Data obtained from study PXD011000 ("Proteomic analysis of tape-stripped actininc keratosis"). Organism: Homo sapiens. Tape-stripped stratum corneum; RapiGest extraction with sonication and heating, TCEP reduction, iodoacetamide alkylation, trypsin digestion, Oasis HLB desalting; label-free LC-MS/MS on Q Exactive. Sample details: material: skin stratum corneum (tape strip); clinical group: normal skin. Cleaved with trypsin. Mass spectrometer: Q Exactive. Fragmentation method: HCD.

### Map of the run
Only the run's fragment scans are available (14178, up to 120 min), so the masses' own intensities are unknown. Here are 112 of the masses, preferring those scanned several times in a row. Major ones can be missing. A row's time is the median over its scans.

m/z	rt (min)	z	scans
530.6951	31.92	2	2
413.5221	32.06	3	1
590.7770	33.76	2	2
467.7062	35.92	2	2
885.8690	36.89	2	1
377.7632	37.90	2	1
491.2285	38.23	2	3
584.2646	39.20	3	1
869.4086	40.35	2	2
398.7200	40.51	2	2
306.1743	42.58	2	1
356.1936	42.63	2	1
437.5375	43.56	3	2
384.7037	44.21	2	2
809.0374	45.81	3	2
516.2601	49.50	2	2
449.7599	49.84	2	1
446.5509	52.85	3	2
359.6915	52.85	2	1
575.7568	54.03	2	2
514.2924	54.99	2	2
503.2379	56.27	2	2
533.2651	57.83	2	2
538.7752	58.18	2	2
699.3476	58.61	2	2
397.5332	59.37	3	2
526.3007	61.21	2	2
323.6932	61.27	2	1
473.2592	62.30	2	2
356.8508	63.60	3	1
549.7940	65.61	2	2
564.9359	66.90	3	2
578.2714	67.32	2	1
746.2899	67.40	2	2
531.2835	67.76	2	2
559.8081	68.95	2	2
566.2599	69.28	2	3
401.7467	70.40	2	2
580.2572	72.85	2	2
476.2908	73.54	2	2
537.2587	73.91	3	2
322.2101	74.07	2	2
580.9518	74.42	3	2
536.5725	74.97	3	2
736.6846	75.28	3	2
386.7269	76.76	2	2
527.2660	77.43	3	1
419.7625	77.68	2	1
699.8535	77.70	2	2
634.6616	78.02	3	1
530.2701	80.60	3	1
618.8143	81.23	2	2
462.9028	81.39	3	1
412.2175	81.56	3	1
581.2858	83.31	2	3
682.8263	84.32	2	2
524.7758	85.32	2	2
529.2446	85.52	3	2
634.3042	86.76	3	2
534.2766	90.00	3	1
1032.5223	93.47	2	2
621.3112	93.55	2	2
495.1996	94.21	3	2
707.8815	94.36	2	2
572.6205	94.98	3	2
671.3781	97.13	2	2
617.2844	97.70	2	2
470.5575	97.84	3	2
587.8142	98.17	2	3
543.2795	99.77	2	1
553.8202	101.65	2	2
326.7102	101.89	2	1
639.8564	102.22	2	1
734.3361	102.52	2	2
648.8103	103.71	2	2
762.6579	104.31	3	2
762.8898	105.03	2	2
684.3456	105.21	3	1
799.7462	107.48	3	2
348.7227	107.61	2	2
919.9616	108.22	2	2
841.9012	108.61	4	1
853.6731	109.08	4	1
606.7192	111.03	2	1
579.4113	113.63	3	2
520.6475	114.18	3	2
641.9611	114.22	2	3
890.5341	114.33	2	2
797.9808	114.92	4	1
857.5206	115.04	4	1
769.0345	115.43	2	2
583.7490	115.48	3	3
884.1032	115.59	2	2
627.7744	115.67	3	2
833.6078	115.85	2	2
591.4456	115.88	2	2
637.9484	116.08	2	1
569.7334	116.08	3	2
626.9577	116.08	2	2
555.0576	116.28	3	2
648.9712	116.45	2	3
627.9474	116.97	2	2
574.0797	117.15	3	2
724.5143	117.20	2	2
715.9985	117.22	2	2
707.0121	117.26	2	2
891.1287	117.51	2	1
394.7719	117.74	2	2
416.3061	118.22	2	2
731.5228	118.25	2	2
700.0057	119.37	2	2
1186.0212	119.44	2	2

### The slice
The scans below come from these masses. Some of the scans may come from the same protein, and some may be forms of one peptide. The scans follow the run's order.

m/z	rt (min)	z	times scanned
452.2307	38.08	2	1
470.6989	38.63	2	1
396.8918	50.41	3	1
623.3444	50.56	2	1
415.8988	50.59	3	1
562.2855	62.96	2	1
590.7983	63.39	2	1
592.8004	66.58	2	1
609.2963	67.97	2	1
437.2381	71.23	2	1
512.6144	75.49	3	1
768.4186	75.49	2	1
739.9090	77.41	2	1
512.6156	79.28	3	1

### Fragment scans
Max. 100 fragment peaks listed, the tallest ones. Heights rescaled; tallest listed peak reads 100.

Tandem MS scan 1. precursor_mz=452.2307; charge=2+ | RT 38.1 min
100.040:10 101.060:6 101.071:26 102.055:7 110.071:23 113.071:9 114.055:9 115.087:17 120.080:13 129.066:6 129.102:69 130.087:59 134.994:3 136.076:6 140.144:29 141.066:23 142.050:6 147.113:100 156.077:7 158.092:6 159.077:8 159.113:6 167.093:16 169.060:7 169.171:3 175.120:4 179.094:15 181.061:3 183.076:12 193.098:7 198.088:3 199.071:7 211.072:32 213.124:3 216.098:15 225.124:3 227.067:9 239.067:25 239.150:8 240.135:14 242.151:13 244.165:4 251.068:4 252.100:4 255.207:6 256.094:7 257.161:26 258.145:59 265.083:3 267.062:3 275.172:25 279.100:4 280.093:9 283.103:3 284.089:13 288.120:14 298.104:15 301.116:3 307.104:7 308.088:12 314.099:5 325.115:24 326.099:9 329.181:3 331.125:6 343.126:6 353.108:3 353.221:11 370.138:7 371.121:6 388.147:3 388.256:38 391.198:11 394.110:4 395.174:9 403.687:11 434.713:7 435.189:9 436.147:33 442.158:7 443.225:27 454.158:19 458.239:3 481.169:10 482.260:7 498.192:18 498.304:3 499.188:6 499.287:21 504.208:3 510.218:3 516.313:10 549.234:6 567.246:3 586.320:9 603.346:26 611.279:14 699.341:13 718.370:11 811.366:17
Peak identities: 147.113 y1; 275.172 y2; 388.256 y3; 516.313 y4; 603.346 y5; 718.370 y6; 301.116 b2; 388.147 b3; 129.102 y1-H2O; 130.087 y1-NH3; 257.161 y2-H2O; 258.145 y2-NH3; 498.304 y4-H2O; 499.287 y4-NH3; 586.320 y5-NH3; 283.103 b2-H2O; 284.089 b2-NH3; 370.138 b3-H2O; 371.121 b3-NH3; 498.192 b4-H2O; 611.279 b5-H2O; 158.092 a1; 443.225 prec-H2O++; 329.181 int(SQL); 331.125 int(DSQ); 101.071 imm. Q
Rank 1: (cam)-QDSQLQK, fairly high
From: Zinc-alpha-2-glycoprotein (AZGP1, P25311)

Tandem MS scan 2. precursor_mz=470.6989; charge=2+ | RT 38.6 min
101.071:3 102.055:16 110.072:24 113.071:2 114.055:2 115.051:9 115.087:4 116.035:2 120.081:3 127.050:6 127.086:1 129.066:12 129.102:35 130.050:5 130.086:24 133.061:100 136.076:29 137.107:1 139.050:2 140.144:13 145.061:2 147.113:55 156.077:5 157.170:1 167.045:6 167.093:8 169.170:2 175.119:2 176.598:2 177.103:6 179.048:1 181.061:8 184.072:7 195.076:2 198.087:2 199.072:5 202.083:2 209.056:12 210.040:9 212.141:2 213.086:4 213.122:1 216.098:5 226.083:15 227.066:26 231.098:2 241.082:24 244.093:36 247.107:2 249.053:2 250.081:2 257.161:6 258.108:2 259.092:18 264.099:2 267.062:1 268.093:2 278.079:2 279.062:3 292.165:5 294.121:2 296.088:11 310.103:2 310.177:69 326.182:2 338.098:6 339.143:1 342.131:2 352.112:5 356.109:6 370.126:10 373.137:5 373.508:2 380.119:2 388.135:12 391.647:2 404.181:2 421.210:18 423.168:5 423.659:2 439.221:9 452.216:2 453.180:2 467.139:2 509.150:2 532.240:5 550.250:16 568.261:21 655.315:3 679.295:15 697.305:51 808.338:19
Peak identities: 147.113 y1; 310.177 y2; 439.221 y3; 568.261 y4; 697.305 y5; 244.093 b2; 373.137 b3; 129.102 y1-H2O; 130.086 y1-NH3; 292.165 y2-H2O; 421.210 y3-H2O; 550.250 y4-H2O; 679.295 y5-H2O; 808.338 y6-NH3; 404.181 y6-H2O++; 226.083 b2-H2O; 227.066 b2-NH3; 356.109 b3-NH3; 216.098 a2; 231.098 int(EE-CO); 241.082 int(EE-H2O); 258.108 int(QE); 259.092 int(EE); 370.126 int(EEE-H2O); 388.135 int(EEE); 101.071 imm. Q; 102.055 imm. E; 136.076 imm. Y
Rank 1: DQEEEYK, high
From: Keratin, type II cytoskeletal 78 (KRT78, Q8N1N4) (or a close relative)

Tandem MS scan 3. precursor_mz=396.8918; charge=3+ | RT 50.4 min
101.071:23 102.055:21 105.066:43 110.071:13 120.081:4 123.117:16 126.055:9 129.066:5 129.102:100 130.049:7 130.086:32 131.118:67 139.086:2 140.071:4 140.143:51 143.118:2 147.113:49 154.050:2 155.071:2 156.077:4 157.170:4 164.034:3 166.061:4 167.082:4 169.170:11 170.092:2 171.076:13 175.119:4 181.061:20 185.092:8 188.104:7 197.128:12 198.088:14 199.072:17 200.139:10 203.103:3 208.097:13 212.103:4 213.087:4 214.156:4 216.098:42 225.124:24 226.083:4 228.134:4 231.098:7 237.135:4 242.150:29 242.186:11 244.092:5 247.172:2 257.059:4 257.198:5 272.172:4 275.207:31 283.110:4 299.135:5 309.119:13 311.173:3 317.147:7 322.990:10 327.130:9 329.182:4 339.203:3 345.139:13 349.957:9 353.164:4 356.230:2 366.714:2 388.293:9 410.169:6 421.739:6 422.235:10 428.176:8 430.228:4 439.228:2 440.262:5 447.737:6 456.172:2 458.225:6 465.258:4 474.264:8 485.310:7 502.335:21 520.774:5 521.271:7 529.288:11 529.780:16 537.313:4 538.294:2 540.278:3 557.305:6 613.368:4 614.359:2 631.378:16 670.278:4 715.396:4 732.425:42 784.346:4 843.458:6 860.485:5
Peak identities: 147.113 y1; 275.207 y2; 388.293 y3; 502.335 y4; 631.378 y5; 732.425 y6; 366.714 y6++; 860.485 y7; 474.264 y8++; 538.294 y9++; 242.150 b2; 329.182 b3; 129.102 y1-H2O; 130.086 y1-NH3; 257.198 y2-H2O; 485.310 y4-NH3; 613.368 y5-H2O; 715.396 y6-NH3; 843.458 y7-NH3; 421.739 y7-H2O++; 422.235 y7-NH3++; 465.258 y8-H2O++; 529.288 y9-H2O++; 529.780 y9-NH3++; 225.124 b2-NH3; 311.173 b3-H2O; 439.228 b4-H2O; 540.278 b5-H2O; 784.346 b7-NH3; 214.156 a2; 299.135 int(SQT-H2O); 317.147 int(SQT); 327.130 int(TEN-H2O); 345.139 int(TEN); 356.230 int(NLK); 458.225 int(TENL); 101.071 imm. Q; 102.055 imm. E
Rank 1: LQSQTENLKK, high
From: Keratin, type II cytoskeletal 78 (KRT78, Q8N1N4) (or a close relative)

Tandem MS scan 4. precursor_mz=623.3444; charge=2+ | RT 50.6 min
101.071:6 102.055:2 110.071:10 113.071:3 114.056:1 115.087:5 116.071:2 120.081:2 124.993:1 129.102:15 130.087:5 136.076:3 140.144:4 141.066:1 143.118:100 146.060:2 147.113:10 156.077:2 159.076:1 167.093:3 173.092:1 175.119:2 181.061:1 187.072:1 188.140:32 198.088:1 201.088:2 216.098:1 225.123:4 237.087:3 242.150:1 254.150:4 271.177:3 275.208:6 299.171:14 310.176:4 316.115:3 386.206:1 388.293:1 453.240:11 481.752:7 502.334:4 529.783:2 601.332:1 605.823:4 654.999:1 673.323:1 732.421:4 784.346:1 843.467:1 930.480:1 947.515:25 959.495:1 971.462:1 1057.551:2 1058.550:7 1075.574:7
Compared with scan 3, this peptide measures about 57.02 Da heavier. Shared peaks include that scan's y1, y2, y3, y4 and y6. Moved by the same mass: that scan's b2 to 299.171, b3 to 386.206.
Peak identities: 147.113 y1; 275.208 y2; 388.293 y3; 502.334 y4; 732.421 y6; 947.515 y8; 1075.574 y9; 299.171 b2; 386.206 b3; 129.102 y1-H2O; 130.087 y1-NH3; 930.480 y8-NH3; 1058.550 y9-NH3; 529.783 y9-NH3++; 143.118 a1; 271.177 a2; 198.088 int(QS-H2O); 216.098 int(QS); 101.071 imm. Q; 102.055 imm. E
Rank 1: (cam)-LQSQTENLKK, fairly high
From: Keratin, type II cytoskeletal 78 (KRT78, Q8N1N4) (or a close relative)

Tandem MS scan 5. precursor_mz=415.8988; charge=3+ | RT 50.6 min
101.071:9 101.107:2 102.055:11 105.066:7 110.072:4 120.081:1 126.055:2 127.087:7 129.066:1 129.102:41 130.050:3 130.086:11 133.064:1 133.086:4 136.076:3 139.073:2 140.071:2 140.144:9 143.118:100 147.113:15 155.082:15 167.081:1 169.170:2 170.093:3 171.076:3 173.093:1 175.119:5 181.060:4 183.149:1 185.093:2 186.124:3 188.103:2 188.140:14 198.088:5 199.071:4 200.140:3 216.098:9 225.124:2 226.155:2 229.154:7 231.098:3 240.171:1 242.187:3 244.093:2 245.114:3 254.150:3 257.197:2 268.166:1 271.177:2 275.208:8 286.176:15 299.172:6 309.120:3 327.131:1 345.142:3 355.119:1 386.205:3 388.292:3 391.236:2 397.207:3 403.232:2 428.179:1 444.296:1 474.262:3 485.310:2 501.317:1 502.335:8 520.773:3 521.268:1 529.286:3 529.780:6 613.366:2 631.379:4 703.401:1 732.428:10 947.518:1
The same neutral mass as scan 4, in a different charge state and at about the same time. The peaks in common include that scan's b2, b3, y1, y2, y3, y4, y6 and y8.
Peak identities: 147.113 y1; 275.208 y2; 388.292 y3; 502.335 y4; 631.379 y5; 732.428 y6; 947.518 y8; 474.262 y8++; 299.172 b2; 386.205 b3; 129.102 y1-H2O; 130.086 y1-NH3; 257.197 y2-H2O; 485.310 y4-NH3; 613.366 y5-H2O; 529.286 y9-H2O++; 529.780 y9-NH3++; 143.118 a1; 271.177 a2; 188.103 int(QS-CO); 198.088 int(QS-H2O); 216.098 int(QS); 231.098 int(TE); 242.187 int(LK); 244.093 int(EN); 327.131 int(TEN-H2O); 345.142 int(TEN); 101.071 imm. Q; 101.107 imm. K; 102.055 imm. E
Rank 1: (cam)-LQSQTENLKK, medium
From: Keratin, type II cytoskeletal 78 (KRT78, Q8N1N4) (or a close relative), if the peptide is right

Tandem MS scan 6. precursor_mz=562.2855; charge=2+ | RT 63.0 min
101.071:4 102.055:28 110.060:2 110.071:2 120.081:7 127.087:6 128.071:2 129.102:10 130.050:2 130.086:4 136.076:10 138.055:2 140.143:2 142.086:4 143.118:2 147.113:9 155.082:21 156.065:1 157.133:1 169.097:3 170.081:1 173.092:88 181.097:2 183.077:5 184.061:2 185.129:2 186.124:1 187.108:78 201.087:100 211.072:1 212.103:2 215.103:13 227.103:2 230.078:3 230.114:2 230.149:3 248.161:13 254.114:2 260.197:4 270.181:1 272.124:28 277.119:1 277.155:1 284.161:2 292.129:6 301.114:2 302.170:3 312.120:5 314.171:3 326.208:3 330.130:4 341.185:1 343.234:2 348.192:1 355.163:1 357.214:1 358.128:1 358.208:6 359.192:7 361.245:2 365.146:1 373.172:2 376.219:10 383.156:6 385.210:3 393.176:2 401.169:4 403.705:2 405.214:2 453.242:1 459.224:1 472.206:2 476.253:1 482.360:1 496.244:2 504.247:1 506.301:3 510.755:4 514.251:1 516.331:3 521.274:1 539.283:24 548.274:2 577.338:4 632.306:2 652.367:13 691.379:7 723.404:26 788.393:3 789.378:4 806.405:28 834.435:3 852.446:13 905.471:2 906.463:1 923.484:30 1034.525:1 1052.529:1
Peak identities: 147.113 y1; 248.161 y2; 376.219 y3; 539.283 y4; 652.367 y5; 723.404 y6; 852.446 y7; 923.484 y8; 1052.529 y9; 201.087 b2; 272.124 b3; 401.169 b4; 472.206 b5; 129.102 y1-H2O; 130.086 y1-NH3; 230.149 y2-H2O; 358.208 y3-H2O; 359.192 y3-NH3; 521.274 y4-H2O; 834.435 y7-H2O; 905.471 y8-H2O; 906.463 y8-NH3; 453.242 y8-H2O++; 1034.525 y9-H2O; 183.077 b2-H2O; 254.114 b3-H2O; 383.156 b4-H2O; 173.092 a2; 373.172 a4; 157.133 int(AL-CO); 185.129 int(AL); 212.103 int(QT-H2O); 230.114 int(QT); 277.155 int(LY); 292.129 int(YQ); 312.120 int(EAE-H2O); 314.171 int(EAL); 330.130 int(EAE); 348.192 int(ALY); 385.210 int(AEAL); 393.176 int(YQT); 405.214 int(LYQ); 476.253 int(ALYQ); 101.071 imm. Q; 102.055 imm. E; 136.076 imm. Y
Rank 1: AEAEALYQTK, high
From: Keratin, type II cytoskeletal 78 (KRT78, Q8N1N4) (or a close relative)

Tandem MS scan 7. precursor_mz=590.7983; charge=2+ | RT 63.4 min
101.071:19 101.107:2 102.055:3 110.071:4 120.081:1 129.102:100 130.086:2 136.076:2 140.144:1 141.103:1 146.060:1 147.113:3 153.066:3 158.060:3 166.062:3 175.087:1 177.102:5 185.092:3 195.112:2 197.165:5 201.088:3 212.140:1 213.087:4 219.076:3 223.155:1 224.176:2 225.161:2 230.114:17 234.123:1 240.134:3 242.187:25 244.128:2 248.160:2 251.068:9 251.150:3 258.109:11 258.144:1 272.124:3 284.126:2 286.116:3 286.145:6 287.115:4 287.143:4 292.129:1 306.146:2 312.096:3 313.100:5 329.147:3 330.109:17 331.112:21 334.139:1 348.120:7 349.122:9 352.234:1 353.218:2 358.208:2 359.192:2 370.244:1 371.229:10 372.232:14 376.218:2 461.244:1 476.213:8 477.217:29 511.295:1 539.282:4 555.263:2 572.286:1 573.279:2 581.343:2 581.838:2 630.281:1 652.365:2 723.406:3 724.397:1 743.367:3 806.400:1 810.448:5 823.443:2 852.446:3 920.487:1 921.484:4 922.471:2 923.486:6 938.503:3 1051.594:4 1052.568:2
Against scan 6, this peptide measures about 57.03 Da heavier. Recurring here: that scan's y1, y2, y3, y4, y5, y6, y7 and y8. Moved by the same mass: scan 6's b2 to 258.109, b3 to 329.147.
Peak identities: 147.113 y1; 248.160 y2; 376.218 y3; 539.282 y4; 652.365 y5; 723.406 y6; 852.446 y7; 923.486 y8; 258.109 b2; 329.147 b3; 129.102 y1-H2O; 130.086 y1-NH3; 358.208 y3-H2O; 359.192 y3-NH3; 101.071 a1; 230.114 a2; 101.107 imm. K; 102.055 imm. E; 136.076 imm. Y
Rank 1: (cam)-AEAEALYQTK, medium
From: Keratin, type II cytoskeletal 78 (KRT78, Q8N1N4) (or a close relative), if the peptide is right

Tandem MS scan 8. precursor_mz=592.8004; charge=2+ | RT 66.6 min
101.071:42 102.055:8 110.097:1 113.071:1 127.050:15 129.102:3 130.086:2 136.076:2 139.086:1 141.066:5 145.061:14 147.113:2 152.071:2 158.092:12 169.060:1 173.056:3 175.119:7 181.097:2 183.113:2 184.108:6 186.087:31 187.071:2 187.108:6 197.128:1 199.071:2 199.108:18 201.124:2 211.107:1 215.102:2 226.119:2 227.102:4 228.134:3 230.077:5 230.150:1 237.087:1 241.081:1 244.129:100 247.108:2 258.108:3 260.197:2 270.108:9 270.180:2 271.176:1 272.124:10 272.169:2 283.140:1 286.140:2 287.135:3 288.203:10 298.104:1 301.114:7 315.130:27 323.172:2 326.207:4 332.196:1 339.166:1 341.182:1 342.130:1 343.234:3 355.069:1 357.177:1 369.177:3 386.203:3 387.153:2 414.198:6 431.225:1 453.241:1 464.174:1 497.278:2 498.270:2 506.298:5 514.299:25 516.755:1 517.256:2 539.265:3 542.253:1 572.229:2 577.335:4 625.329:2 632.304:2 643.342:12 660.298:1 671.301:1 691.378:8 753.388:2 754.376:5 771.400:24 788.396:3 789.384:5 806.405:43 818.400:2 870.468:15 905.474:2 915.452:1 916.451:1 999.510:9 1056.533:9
Peak identities: 175.119 y1; 288.203 y2; 514.299 y4; 643.342 y5; 771.400 y6; 386.203 y6++; 870.468 y7; 999.510 y8; 1056.533 y9; 186.087 b2; 315.130 b3; 414.198 b4; 542.253 b5; 671.301 b6; 271.176 y2-NH3; 625.329 y5-H2O; 753.388 y6-H2O; 754.376 y6-NH3; 101.071 a1; 158.092 a2; 287.135 a3; 286.140 int(GEV); 339.166 int(EVQ-H2O); 357.177 int(EVQ); 102.055 imm. E
Rank 1: (cam)-AGEVQEPELR, fairly high
From: Zinc-alpha-2-glycoprotein (AZGP1, P25311)

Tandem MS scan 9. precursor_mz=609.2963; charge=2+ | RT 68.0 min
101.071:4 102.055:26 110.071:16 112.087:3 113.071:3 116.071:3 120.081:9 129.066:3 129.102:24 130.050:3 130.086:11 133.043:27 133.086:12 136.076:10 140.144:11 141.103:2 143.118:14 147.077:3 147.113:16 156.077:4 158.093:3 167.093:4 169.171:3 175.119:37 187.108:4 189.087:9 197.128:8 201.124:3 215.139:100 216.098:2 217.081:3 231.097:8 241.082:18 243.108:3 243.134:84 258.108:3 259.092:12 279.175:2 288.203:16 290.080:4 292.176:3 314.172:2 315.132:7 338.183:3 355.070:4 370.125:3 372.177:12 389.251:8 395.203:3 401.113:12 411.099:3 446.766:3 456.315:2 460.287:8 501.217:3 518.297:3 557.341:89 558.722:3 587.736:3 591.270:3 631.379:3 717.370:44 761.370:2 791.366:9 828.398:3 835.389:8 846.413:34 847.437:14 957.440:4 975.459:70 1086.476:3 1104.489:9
Peak identities: 175.119 y1; 288.203 y2; 389.251 y3; 460.287 y4; 557.341 y5; 279.175 y5++; 717.370 y6; 846.413 y7; 975.459 y8; 1104.489 y9; 243.134 b2; 372.177 b3; 501.217 b4; 158.093 y1-NH3; 828.398 y7-H2O; 957.440 y8-H2O; 215.139 a2; 231.097 int(EE-CO); 241.082 int(EE-H2O); 259.092 int(EE); 290.080 int(EC(cam)); 102.055 imm. E; 112.087 imm. R-NH3; 133.043 imm. C(cam)
Rank 1: LEEEC(cam)PATLR, high
From: Zinc-alpha-2-glycoprotein (AZGP1, P25311)

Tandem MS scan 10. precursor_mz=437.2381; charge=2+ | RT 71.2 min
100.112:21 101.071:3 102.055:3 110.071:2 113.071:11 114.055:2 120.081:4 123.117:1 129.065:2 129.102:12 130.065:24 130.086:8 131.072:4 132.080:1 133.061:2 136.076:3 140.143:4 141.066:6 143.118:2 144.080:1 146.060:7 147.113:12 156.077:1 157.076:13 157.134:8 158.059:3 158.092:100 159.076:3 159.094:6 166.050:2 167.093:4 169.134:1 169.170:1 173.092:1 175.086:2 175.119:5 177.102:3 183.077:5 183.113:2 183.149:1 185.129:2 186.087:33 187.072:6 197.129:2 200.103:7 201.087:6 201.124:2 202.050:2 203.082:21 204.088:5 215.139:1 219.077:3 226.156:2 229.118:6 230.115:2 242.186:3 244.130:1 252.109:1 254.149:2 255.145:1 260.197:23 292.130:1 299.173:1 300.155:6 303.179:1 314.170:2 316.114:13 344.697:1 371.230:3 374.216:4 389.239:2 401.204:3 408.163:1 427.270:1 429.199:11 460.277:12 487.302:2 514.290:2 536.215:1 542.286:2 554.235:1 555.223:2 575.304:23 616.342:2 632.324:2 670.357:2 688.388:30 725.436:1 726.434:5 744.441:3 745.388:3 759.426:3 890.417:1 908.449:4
Peak identities: 147.113 y1; 260.197 y2; 389.239 y3; 460.277 y4; 575.304 y5; 688.388 y6; 344.697 y6++; 759.426 y7; 186.087 b2; 299.173 b3; 129.102 y1-H2O; 130.086 y1-NH3; 242.186 y2-H2O; 371.230 y3-H2O; 158.092 a2; 157.134 int(AL-CO); 159.076 int(DA-CO); 173.092 int(AE-CO); 183.077 int(AE-H2O); 185.129 int(AL); 187.072 int(DA); 201.087 int(AE); 201.124 int(LD-CO); 229.118 int(LD); 300.155 int(ALD); 314.170 int(AEL); 316.114 int(DAE); 429.199 int(LDAE); 102.055 imm. E
Rank 1: (cam)-GALDAELK, fairly high
From: Keratin, type II cytoskeletal 78 (KRT78, Q8N1N4) (or a close relative)

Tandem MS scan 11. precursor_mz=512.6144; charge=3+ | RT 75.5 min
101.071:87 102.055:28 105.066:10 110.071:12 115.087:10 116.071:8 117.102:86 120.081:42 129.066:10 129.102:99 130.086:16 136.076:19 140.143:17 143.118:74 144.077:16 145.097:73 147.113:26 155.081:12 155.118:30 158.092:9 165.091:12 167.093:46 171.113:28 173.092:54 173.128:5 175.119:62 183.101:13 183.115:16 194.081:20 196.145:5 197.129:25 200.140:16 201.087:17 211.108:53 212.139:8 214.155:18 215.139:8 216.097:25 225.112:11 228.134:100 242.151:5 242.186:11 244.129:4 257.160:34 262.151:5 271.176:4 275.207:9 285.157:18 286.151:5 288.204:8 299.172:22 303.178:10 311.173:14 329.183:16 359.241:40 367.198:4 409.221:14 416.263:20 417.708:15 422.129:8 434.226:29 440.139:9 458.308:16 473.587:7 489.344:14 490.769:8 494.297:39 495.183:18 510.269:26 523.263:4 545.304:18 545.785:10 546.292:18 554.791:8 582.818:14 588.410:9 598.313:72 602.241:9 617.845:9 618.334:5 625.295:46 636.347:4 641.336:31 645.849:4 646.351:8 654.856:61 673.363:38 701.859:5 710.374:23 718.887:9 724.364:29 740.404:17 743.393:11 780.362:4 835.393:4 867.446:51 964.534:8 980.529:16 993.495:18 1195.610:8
Peak identities: 175.119 y1; 303.178 y2; 416.263 y3; 545.304 y4; 673.363 y5; 867.446 y6; 434.226 y6++; 980.529 y7; 490.769 y7++; 554.791 y8++; 1195.610 y9; 598.313 y9++; 654.856 y10++; 718.887 y11++; 228.134 b2; 158.092 y1-NH3; 286.151 y2-NH3; 545.785 y8-H2O++; 645.849 y10-H2O++; 710.374 y11-NH3++; 211.108 b2-NH3; 200.140 a2; 311.173 int(QIS-H2O); 329.183 int(QIS); 523.263 int(SQLH(cam)); 101.071 imm. Q; 102.055 imm. E; 110.071 imm. H
Rank 1: VQISQLH(cam)QEIQR, fairly high
From: Keratin, type II cytoskeletal 78 (KRT78, Q8N1N4) (or a close relative)

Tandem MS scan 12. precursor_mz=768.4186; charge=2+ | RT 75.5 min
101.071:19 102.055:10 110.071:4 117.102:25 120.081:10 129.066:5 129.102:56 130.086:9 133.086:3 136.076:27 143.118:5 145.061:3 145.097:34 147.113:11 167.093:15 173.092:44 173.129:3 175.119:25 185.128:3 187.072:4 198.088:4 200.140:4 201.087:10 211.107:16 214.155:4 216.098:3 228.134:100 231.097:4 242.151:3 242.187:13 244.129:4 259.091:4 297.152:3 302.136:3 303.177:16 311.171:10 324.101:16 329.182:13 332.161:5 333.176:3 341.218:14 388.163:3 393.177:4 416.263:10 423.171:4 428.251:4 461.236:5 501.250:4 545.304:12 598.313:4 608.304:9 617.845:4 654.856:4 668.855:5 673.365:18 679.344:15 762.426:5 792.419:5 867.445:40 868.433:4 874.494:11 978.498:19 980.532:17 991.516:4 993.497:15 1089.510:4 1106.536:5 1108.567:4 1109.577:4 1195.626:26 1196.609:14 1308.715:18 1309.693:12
Same neutral mass as scan 11, at another charge and at about the same time. The peaks in common include scan 11's y3, y4, y5, y6, y7, y9, y9++ and y10++.
Peak identities: 175.119 y1; 303.177 y2; 416.263 y3; 545.304 y4; 673.365 y5; 867.445 y6; 980.532 y7; 1195.626 y9; 598.313 y9++; 1308.715 y10; 654.856 y10++; 228.134 b2; 341.218 b3; 428.251 b4; 211.107 b2-NH3; 200.140 a2; 311.171 int(QIS-H2O); 329.182 int(QIS); 101.071 imm. Q; 102.055 imm. E; 110.071 imm. H
Rank 1: VQISQLH(cam)QEIQR, fairly high
From: Keratin, type II cytoskeletal 78 (KRT78, Q8N1N4) (or a close relative)

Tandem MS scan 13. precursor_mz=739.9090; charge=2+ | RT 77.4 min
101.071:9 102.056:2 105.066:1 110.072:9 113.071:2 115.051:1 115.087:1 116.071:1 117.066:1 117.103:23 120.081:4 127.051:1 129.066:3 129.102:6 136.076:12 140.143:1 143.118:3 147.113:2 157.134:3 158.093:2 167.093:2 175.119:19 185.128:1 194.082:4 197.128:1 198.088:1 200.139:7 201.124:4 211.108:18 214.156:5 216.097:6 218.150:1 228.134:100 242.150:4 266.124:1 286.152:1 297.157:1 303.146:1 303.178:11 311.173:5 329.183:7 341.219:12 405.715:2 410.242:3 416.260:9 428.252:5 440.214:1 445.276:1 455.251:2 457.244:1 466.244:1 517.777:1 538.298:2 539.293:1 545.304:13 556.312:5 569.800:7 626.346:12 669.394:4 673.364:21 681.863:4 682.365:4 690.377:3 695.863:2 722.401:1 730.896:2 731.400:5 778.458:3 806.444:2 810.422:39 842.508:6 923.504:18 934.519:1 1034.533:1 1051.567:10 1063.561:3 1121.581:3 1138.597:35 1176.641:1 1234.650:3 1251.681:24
Compared with scan 11, the neutral mass is about 57.02 Da lighter. The peaks in common include that scan's b2, y1, y2, y3, y4 and y5. Moved by the same mass, divided by the ion's charge: that scan's y6 to 810.422, y6++ to 405.715, y7 to 923.504, y9 to 1138.597, y9++ to 569.800.
Peak identities: 175.119 y1; 303.178 y2; 416.260 y3; 545.304 y4; 673.364 y5; 810.422 y6; 405.715 y6++; 923.504 y7; 1051.567 y8; 1138.597 y9; 569.800 y9++; 1251.681 y10; 626.346 y10++; 690.377 y11++; 228.134 b2; 341.219 b3; 428.252 b4; 556.312 b5; 669.394 b6; 934.519 b8; 1063.561 b9; 1176.641 b10; 158.093 y1-NH3; 286.152 y2-NH3; 1034.533 y8-NH3; 517.777 y8-NH3++; 1234.650 y10-NH3; 681.863 y11-NH3++; 211.108 b2-NH3; 410.242 b4-H2O; 538.298 b5-H2O; 200.139 a2; 730.896 prec-H2O++; 731.400 prec-NH3++; 198.088 int(SQ-H2O); 201.124 int(IS); 214.156 int(QI-CO); 216.097 int(SQ); 242.150 int(QI); 266.124 int(HQ); 311.173 int(QIS-H2O); 329.183 int(QIS); 457.244 int(QISQ); 466.244 int(SQLH); 101.071 imm. Q; 102.056 imm. E; 110.072 imm. H; 682.365 y11-NH3++ iso1
Rank 1: VQISQLHQEIQR, high
From: Keratin, type II cytoskeletal 78 (KRT78, Q8N1N4) (or a close relative)

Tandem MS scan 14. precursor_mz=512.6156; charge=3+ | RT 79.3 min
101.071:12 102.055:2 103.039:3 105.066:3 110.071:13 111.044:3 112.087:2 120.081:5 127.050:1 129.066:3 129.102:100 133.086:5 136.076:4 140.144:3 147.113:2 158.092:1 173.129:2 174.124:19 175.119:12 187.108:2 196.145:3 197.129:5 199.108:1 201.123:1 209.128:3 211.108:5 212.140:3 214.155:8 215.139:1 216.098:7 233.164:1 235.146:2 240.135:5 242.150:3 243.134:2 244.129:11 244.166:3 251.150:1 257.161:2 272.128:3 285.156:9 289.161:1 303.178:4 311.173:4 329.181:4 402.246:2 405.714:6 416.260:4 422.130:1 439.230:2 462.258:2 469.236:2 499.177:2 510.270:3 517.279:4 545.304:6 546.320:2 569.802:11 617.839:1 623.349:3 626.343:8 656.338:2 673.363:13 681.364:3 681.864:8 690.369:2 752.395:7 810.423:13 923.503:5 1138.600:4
The same neutral mass as scan 12, in a different charge state, but 4 min later. A modification may sit on another residue here, which would move the fragments between the two sites. Shared peaks include that scan's y1, y2, y3, y4 and y5.
Peak identities: 175.119 y1; 303.178 y2; 416.260 y3; 545.304 y4; 673.363 y5; 810.423 y6; 405.714 y6++; 923.503 y7; 462.258 y7++; 1138.600 y9; 569.802 y9++; 626.343 y10++; 690.369 y11++; 285.156 b2; 681.364 b11++; 158.092 y1-NH3; 656.338 y5-NH3; 517.279 y8-H2O++; 681.864 y11-NH3++; 129.102 a1; 257.161 a2; 173.129 int(IS-CO); 201.123 int(IS); 214.155 int(QI-CO); 215.139 int(EI-CO); 216.098 int(SQ); 242.150 int(QI); 243.134 int(EI); 251.150 int(LH); 311.173 int(QIS-H2O); 329.181 int(QIS); 101.071 imm. Q; 102.055 imm. E; 110.071 imm. H; 112.087 imm. R-NH3
Rank 1: (cam)-VQISQLHQEIQR, fairly high
From: Keratin, type II cytoskeletal 78 (KRT78, Q8N1N4) (or a close relative)

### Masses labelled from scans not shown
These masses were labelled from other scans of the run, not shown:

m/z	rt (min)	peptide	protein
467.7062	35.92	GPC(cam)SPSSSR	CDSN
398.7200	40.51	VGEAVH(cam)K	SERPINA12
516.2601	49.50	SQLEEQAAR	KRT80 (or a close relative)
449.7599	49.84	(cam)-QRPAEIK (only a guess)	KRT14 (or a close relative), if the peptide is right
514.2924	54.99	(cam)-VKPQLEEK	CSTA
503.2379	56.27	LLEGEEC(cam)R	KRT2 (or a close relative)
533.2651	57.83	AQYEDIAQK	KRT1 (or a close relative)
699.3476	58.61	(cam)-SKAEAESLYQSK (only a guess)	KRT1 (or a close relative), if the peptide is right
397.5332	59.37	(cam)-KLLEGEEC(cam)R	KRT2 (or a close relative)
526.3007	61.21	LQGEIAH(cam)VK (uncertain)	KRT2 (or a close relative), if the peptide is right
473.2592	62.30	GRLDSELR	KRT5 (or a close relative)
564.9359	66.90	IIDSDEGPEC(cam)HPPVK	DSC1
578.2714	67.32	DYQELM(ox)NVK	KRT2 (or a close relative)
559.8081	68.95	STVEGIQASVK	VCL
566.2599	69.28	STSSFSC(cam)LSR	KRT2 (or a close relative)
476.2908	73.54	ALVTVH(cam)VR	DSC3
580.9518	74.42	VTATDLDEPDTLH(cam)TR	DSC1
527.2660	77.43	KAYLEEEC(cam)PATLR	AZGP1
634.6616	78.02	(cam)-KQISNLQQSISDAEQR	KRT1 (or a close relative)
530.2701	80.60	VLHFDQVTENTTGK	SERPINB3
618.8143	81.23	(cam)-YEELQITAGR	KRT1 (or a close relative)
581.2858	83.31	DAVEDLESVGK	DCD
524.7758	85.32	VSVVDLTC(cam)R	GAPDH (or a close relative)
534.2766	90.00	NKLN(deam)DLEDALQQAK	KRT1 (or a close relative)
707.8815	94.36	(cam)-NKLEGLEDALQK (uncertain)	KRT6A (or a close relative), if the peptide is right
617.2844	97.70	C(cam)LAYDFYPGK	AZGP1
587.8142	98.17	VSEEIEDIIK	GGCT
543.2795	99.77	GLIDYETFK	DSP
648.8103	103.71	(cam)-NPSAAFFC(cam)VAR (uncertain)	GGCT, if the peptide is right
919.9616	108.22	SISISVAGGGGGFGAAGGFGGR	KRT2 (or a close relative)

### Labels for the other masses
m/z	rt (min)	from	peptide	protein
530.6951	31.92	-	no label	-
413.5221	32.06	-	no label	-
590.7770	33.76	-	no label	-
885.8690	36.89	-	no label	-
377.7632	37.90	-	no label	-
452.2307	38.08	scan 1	(cam)-QDSQLQK	AZGP1
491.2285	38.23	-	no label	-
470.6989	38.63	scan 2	DQEEEYK	KRT78 (or a close relative)
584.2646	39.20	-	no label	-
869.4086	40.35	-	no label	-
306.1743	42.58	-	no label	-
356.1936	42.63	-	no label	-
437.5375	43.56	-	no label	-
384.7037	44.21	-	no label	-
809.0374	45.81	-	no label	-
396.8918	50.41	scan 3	LQSQTENLKK	KRT78 (or a close relative)
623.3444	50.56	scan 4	(cam)-LQSQTENLKK	KRT78 (or a close relative)
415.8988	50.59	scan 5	(cam)-LQSQTENLKK (uncertain)	KRT78 (or a close relative), if the peptide is right
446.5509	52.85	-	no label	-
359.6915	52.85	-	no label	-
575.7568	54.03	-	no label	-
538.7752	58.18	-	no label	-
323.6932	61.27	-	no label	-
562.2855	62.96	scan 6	AEAEALYQTK	KRT78 (or a close relative)
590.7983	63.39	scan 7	(cam)-AEAEALYQTK (uncertain)	KRT78 (or a close relative), if the peptide is right
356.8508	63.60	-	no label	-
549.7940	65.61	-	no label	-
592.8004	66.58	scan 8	(cam)-AGEVQEPELR	AZGP1
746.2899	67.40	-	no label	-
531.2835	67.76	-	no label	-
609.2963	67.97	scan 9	LEEEC(cam)PATLR	AZGP1
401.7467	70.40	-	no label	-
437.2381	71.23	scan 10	(cam)-GALDAELK	KRT78 (or a close relative)
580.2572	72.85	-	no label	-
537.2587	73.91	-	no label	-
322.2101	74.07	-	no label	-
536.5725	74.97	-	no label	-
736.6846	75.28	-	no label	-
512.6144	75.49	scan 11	VQISQLH(cam)QEIQR	KRT78 (or a close relative)
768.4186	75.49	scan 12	VQISQLH(cam)QEIQR	KRT78 (or a close relative)
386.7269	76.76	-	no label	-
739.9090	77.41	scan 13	VQISQLHQEIQR	KRT78 (or a close relative)
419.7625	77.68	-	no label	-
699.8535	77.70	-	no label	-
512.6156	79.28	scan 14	(cam)-VQISQLHQEIQR	KRT78 (or a close relative)
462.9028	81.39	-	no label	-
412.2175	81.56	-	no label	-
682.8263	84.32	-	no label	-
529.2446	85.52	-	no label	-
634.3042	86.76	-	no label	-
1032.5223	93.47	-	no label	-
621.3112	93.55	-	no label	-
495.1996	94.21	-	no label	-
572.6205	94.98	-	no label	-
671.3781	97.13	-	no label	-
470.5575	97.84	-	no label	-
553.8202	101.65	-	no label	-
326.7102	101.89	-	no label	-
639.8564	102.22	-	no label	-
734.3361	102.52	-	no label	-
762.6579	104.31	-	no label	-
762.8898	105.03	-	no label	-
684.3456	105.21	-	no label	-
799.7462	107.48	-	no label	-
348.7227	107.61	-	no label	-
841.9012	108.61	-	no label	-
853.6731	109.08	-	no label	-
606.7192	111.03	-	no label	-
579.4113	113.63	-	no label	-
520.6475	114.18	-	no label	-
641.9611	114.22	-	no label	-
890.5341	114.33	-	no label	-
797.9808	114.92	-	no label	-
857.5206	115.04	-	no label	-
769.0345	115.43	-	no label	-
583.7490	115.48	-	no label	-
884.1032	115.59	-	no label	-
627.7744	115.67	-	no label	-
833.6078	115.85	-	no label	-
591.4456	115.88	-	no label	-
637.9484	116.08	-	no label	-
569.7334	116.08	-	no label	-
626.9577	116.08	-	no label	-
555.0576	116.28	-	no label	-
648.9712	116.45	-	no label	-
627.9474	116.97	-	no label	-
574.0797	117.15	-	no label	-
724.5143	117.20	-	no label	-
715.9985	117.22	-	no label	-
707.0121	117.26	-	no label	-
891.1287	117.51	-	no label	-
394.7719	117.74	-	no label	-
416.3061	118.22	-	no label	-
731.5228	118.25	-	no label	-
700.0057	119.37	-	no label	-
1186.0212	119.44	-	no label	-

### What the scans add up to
- Scans 1, 8 and 9: 3 peptides of Zinc-alpha-2-glycoprotein (AZGP1, P25311). These scans cover residues 85-91, 182-191 and 242-251 of its 298 residues.
- Scans 2, 3, 4, 6, 10, 11, 12, 13 and 14: 5 peptides of Keratin, type II cytoskeletal 78 (KRT78, Q8N1N4). These scans cover residues 181-188, 192-198, 298-307 and 327-348 of its 520 residues. 1 of the peptides could also come from a close relative. Scans 5 and 7 may belong here too.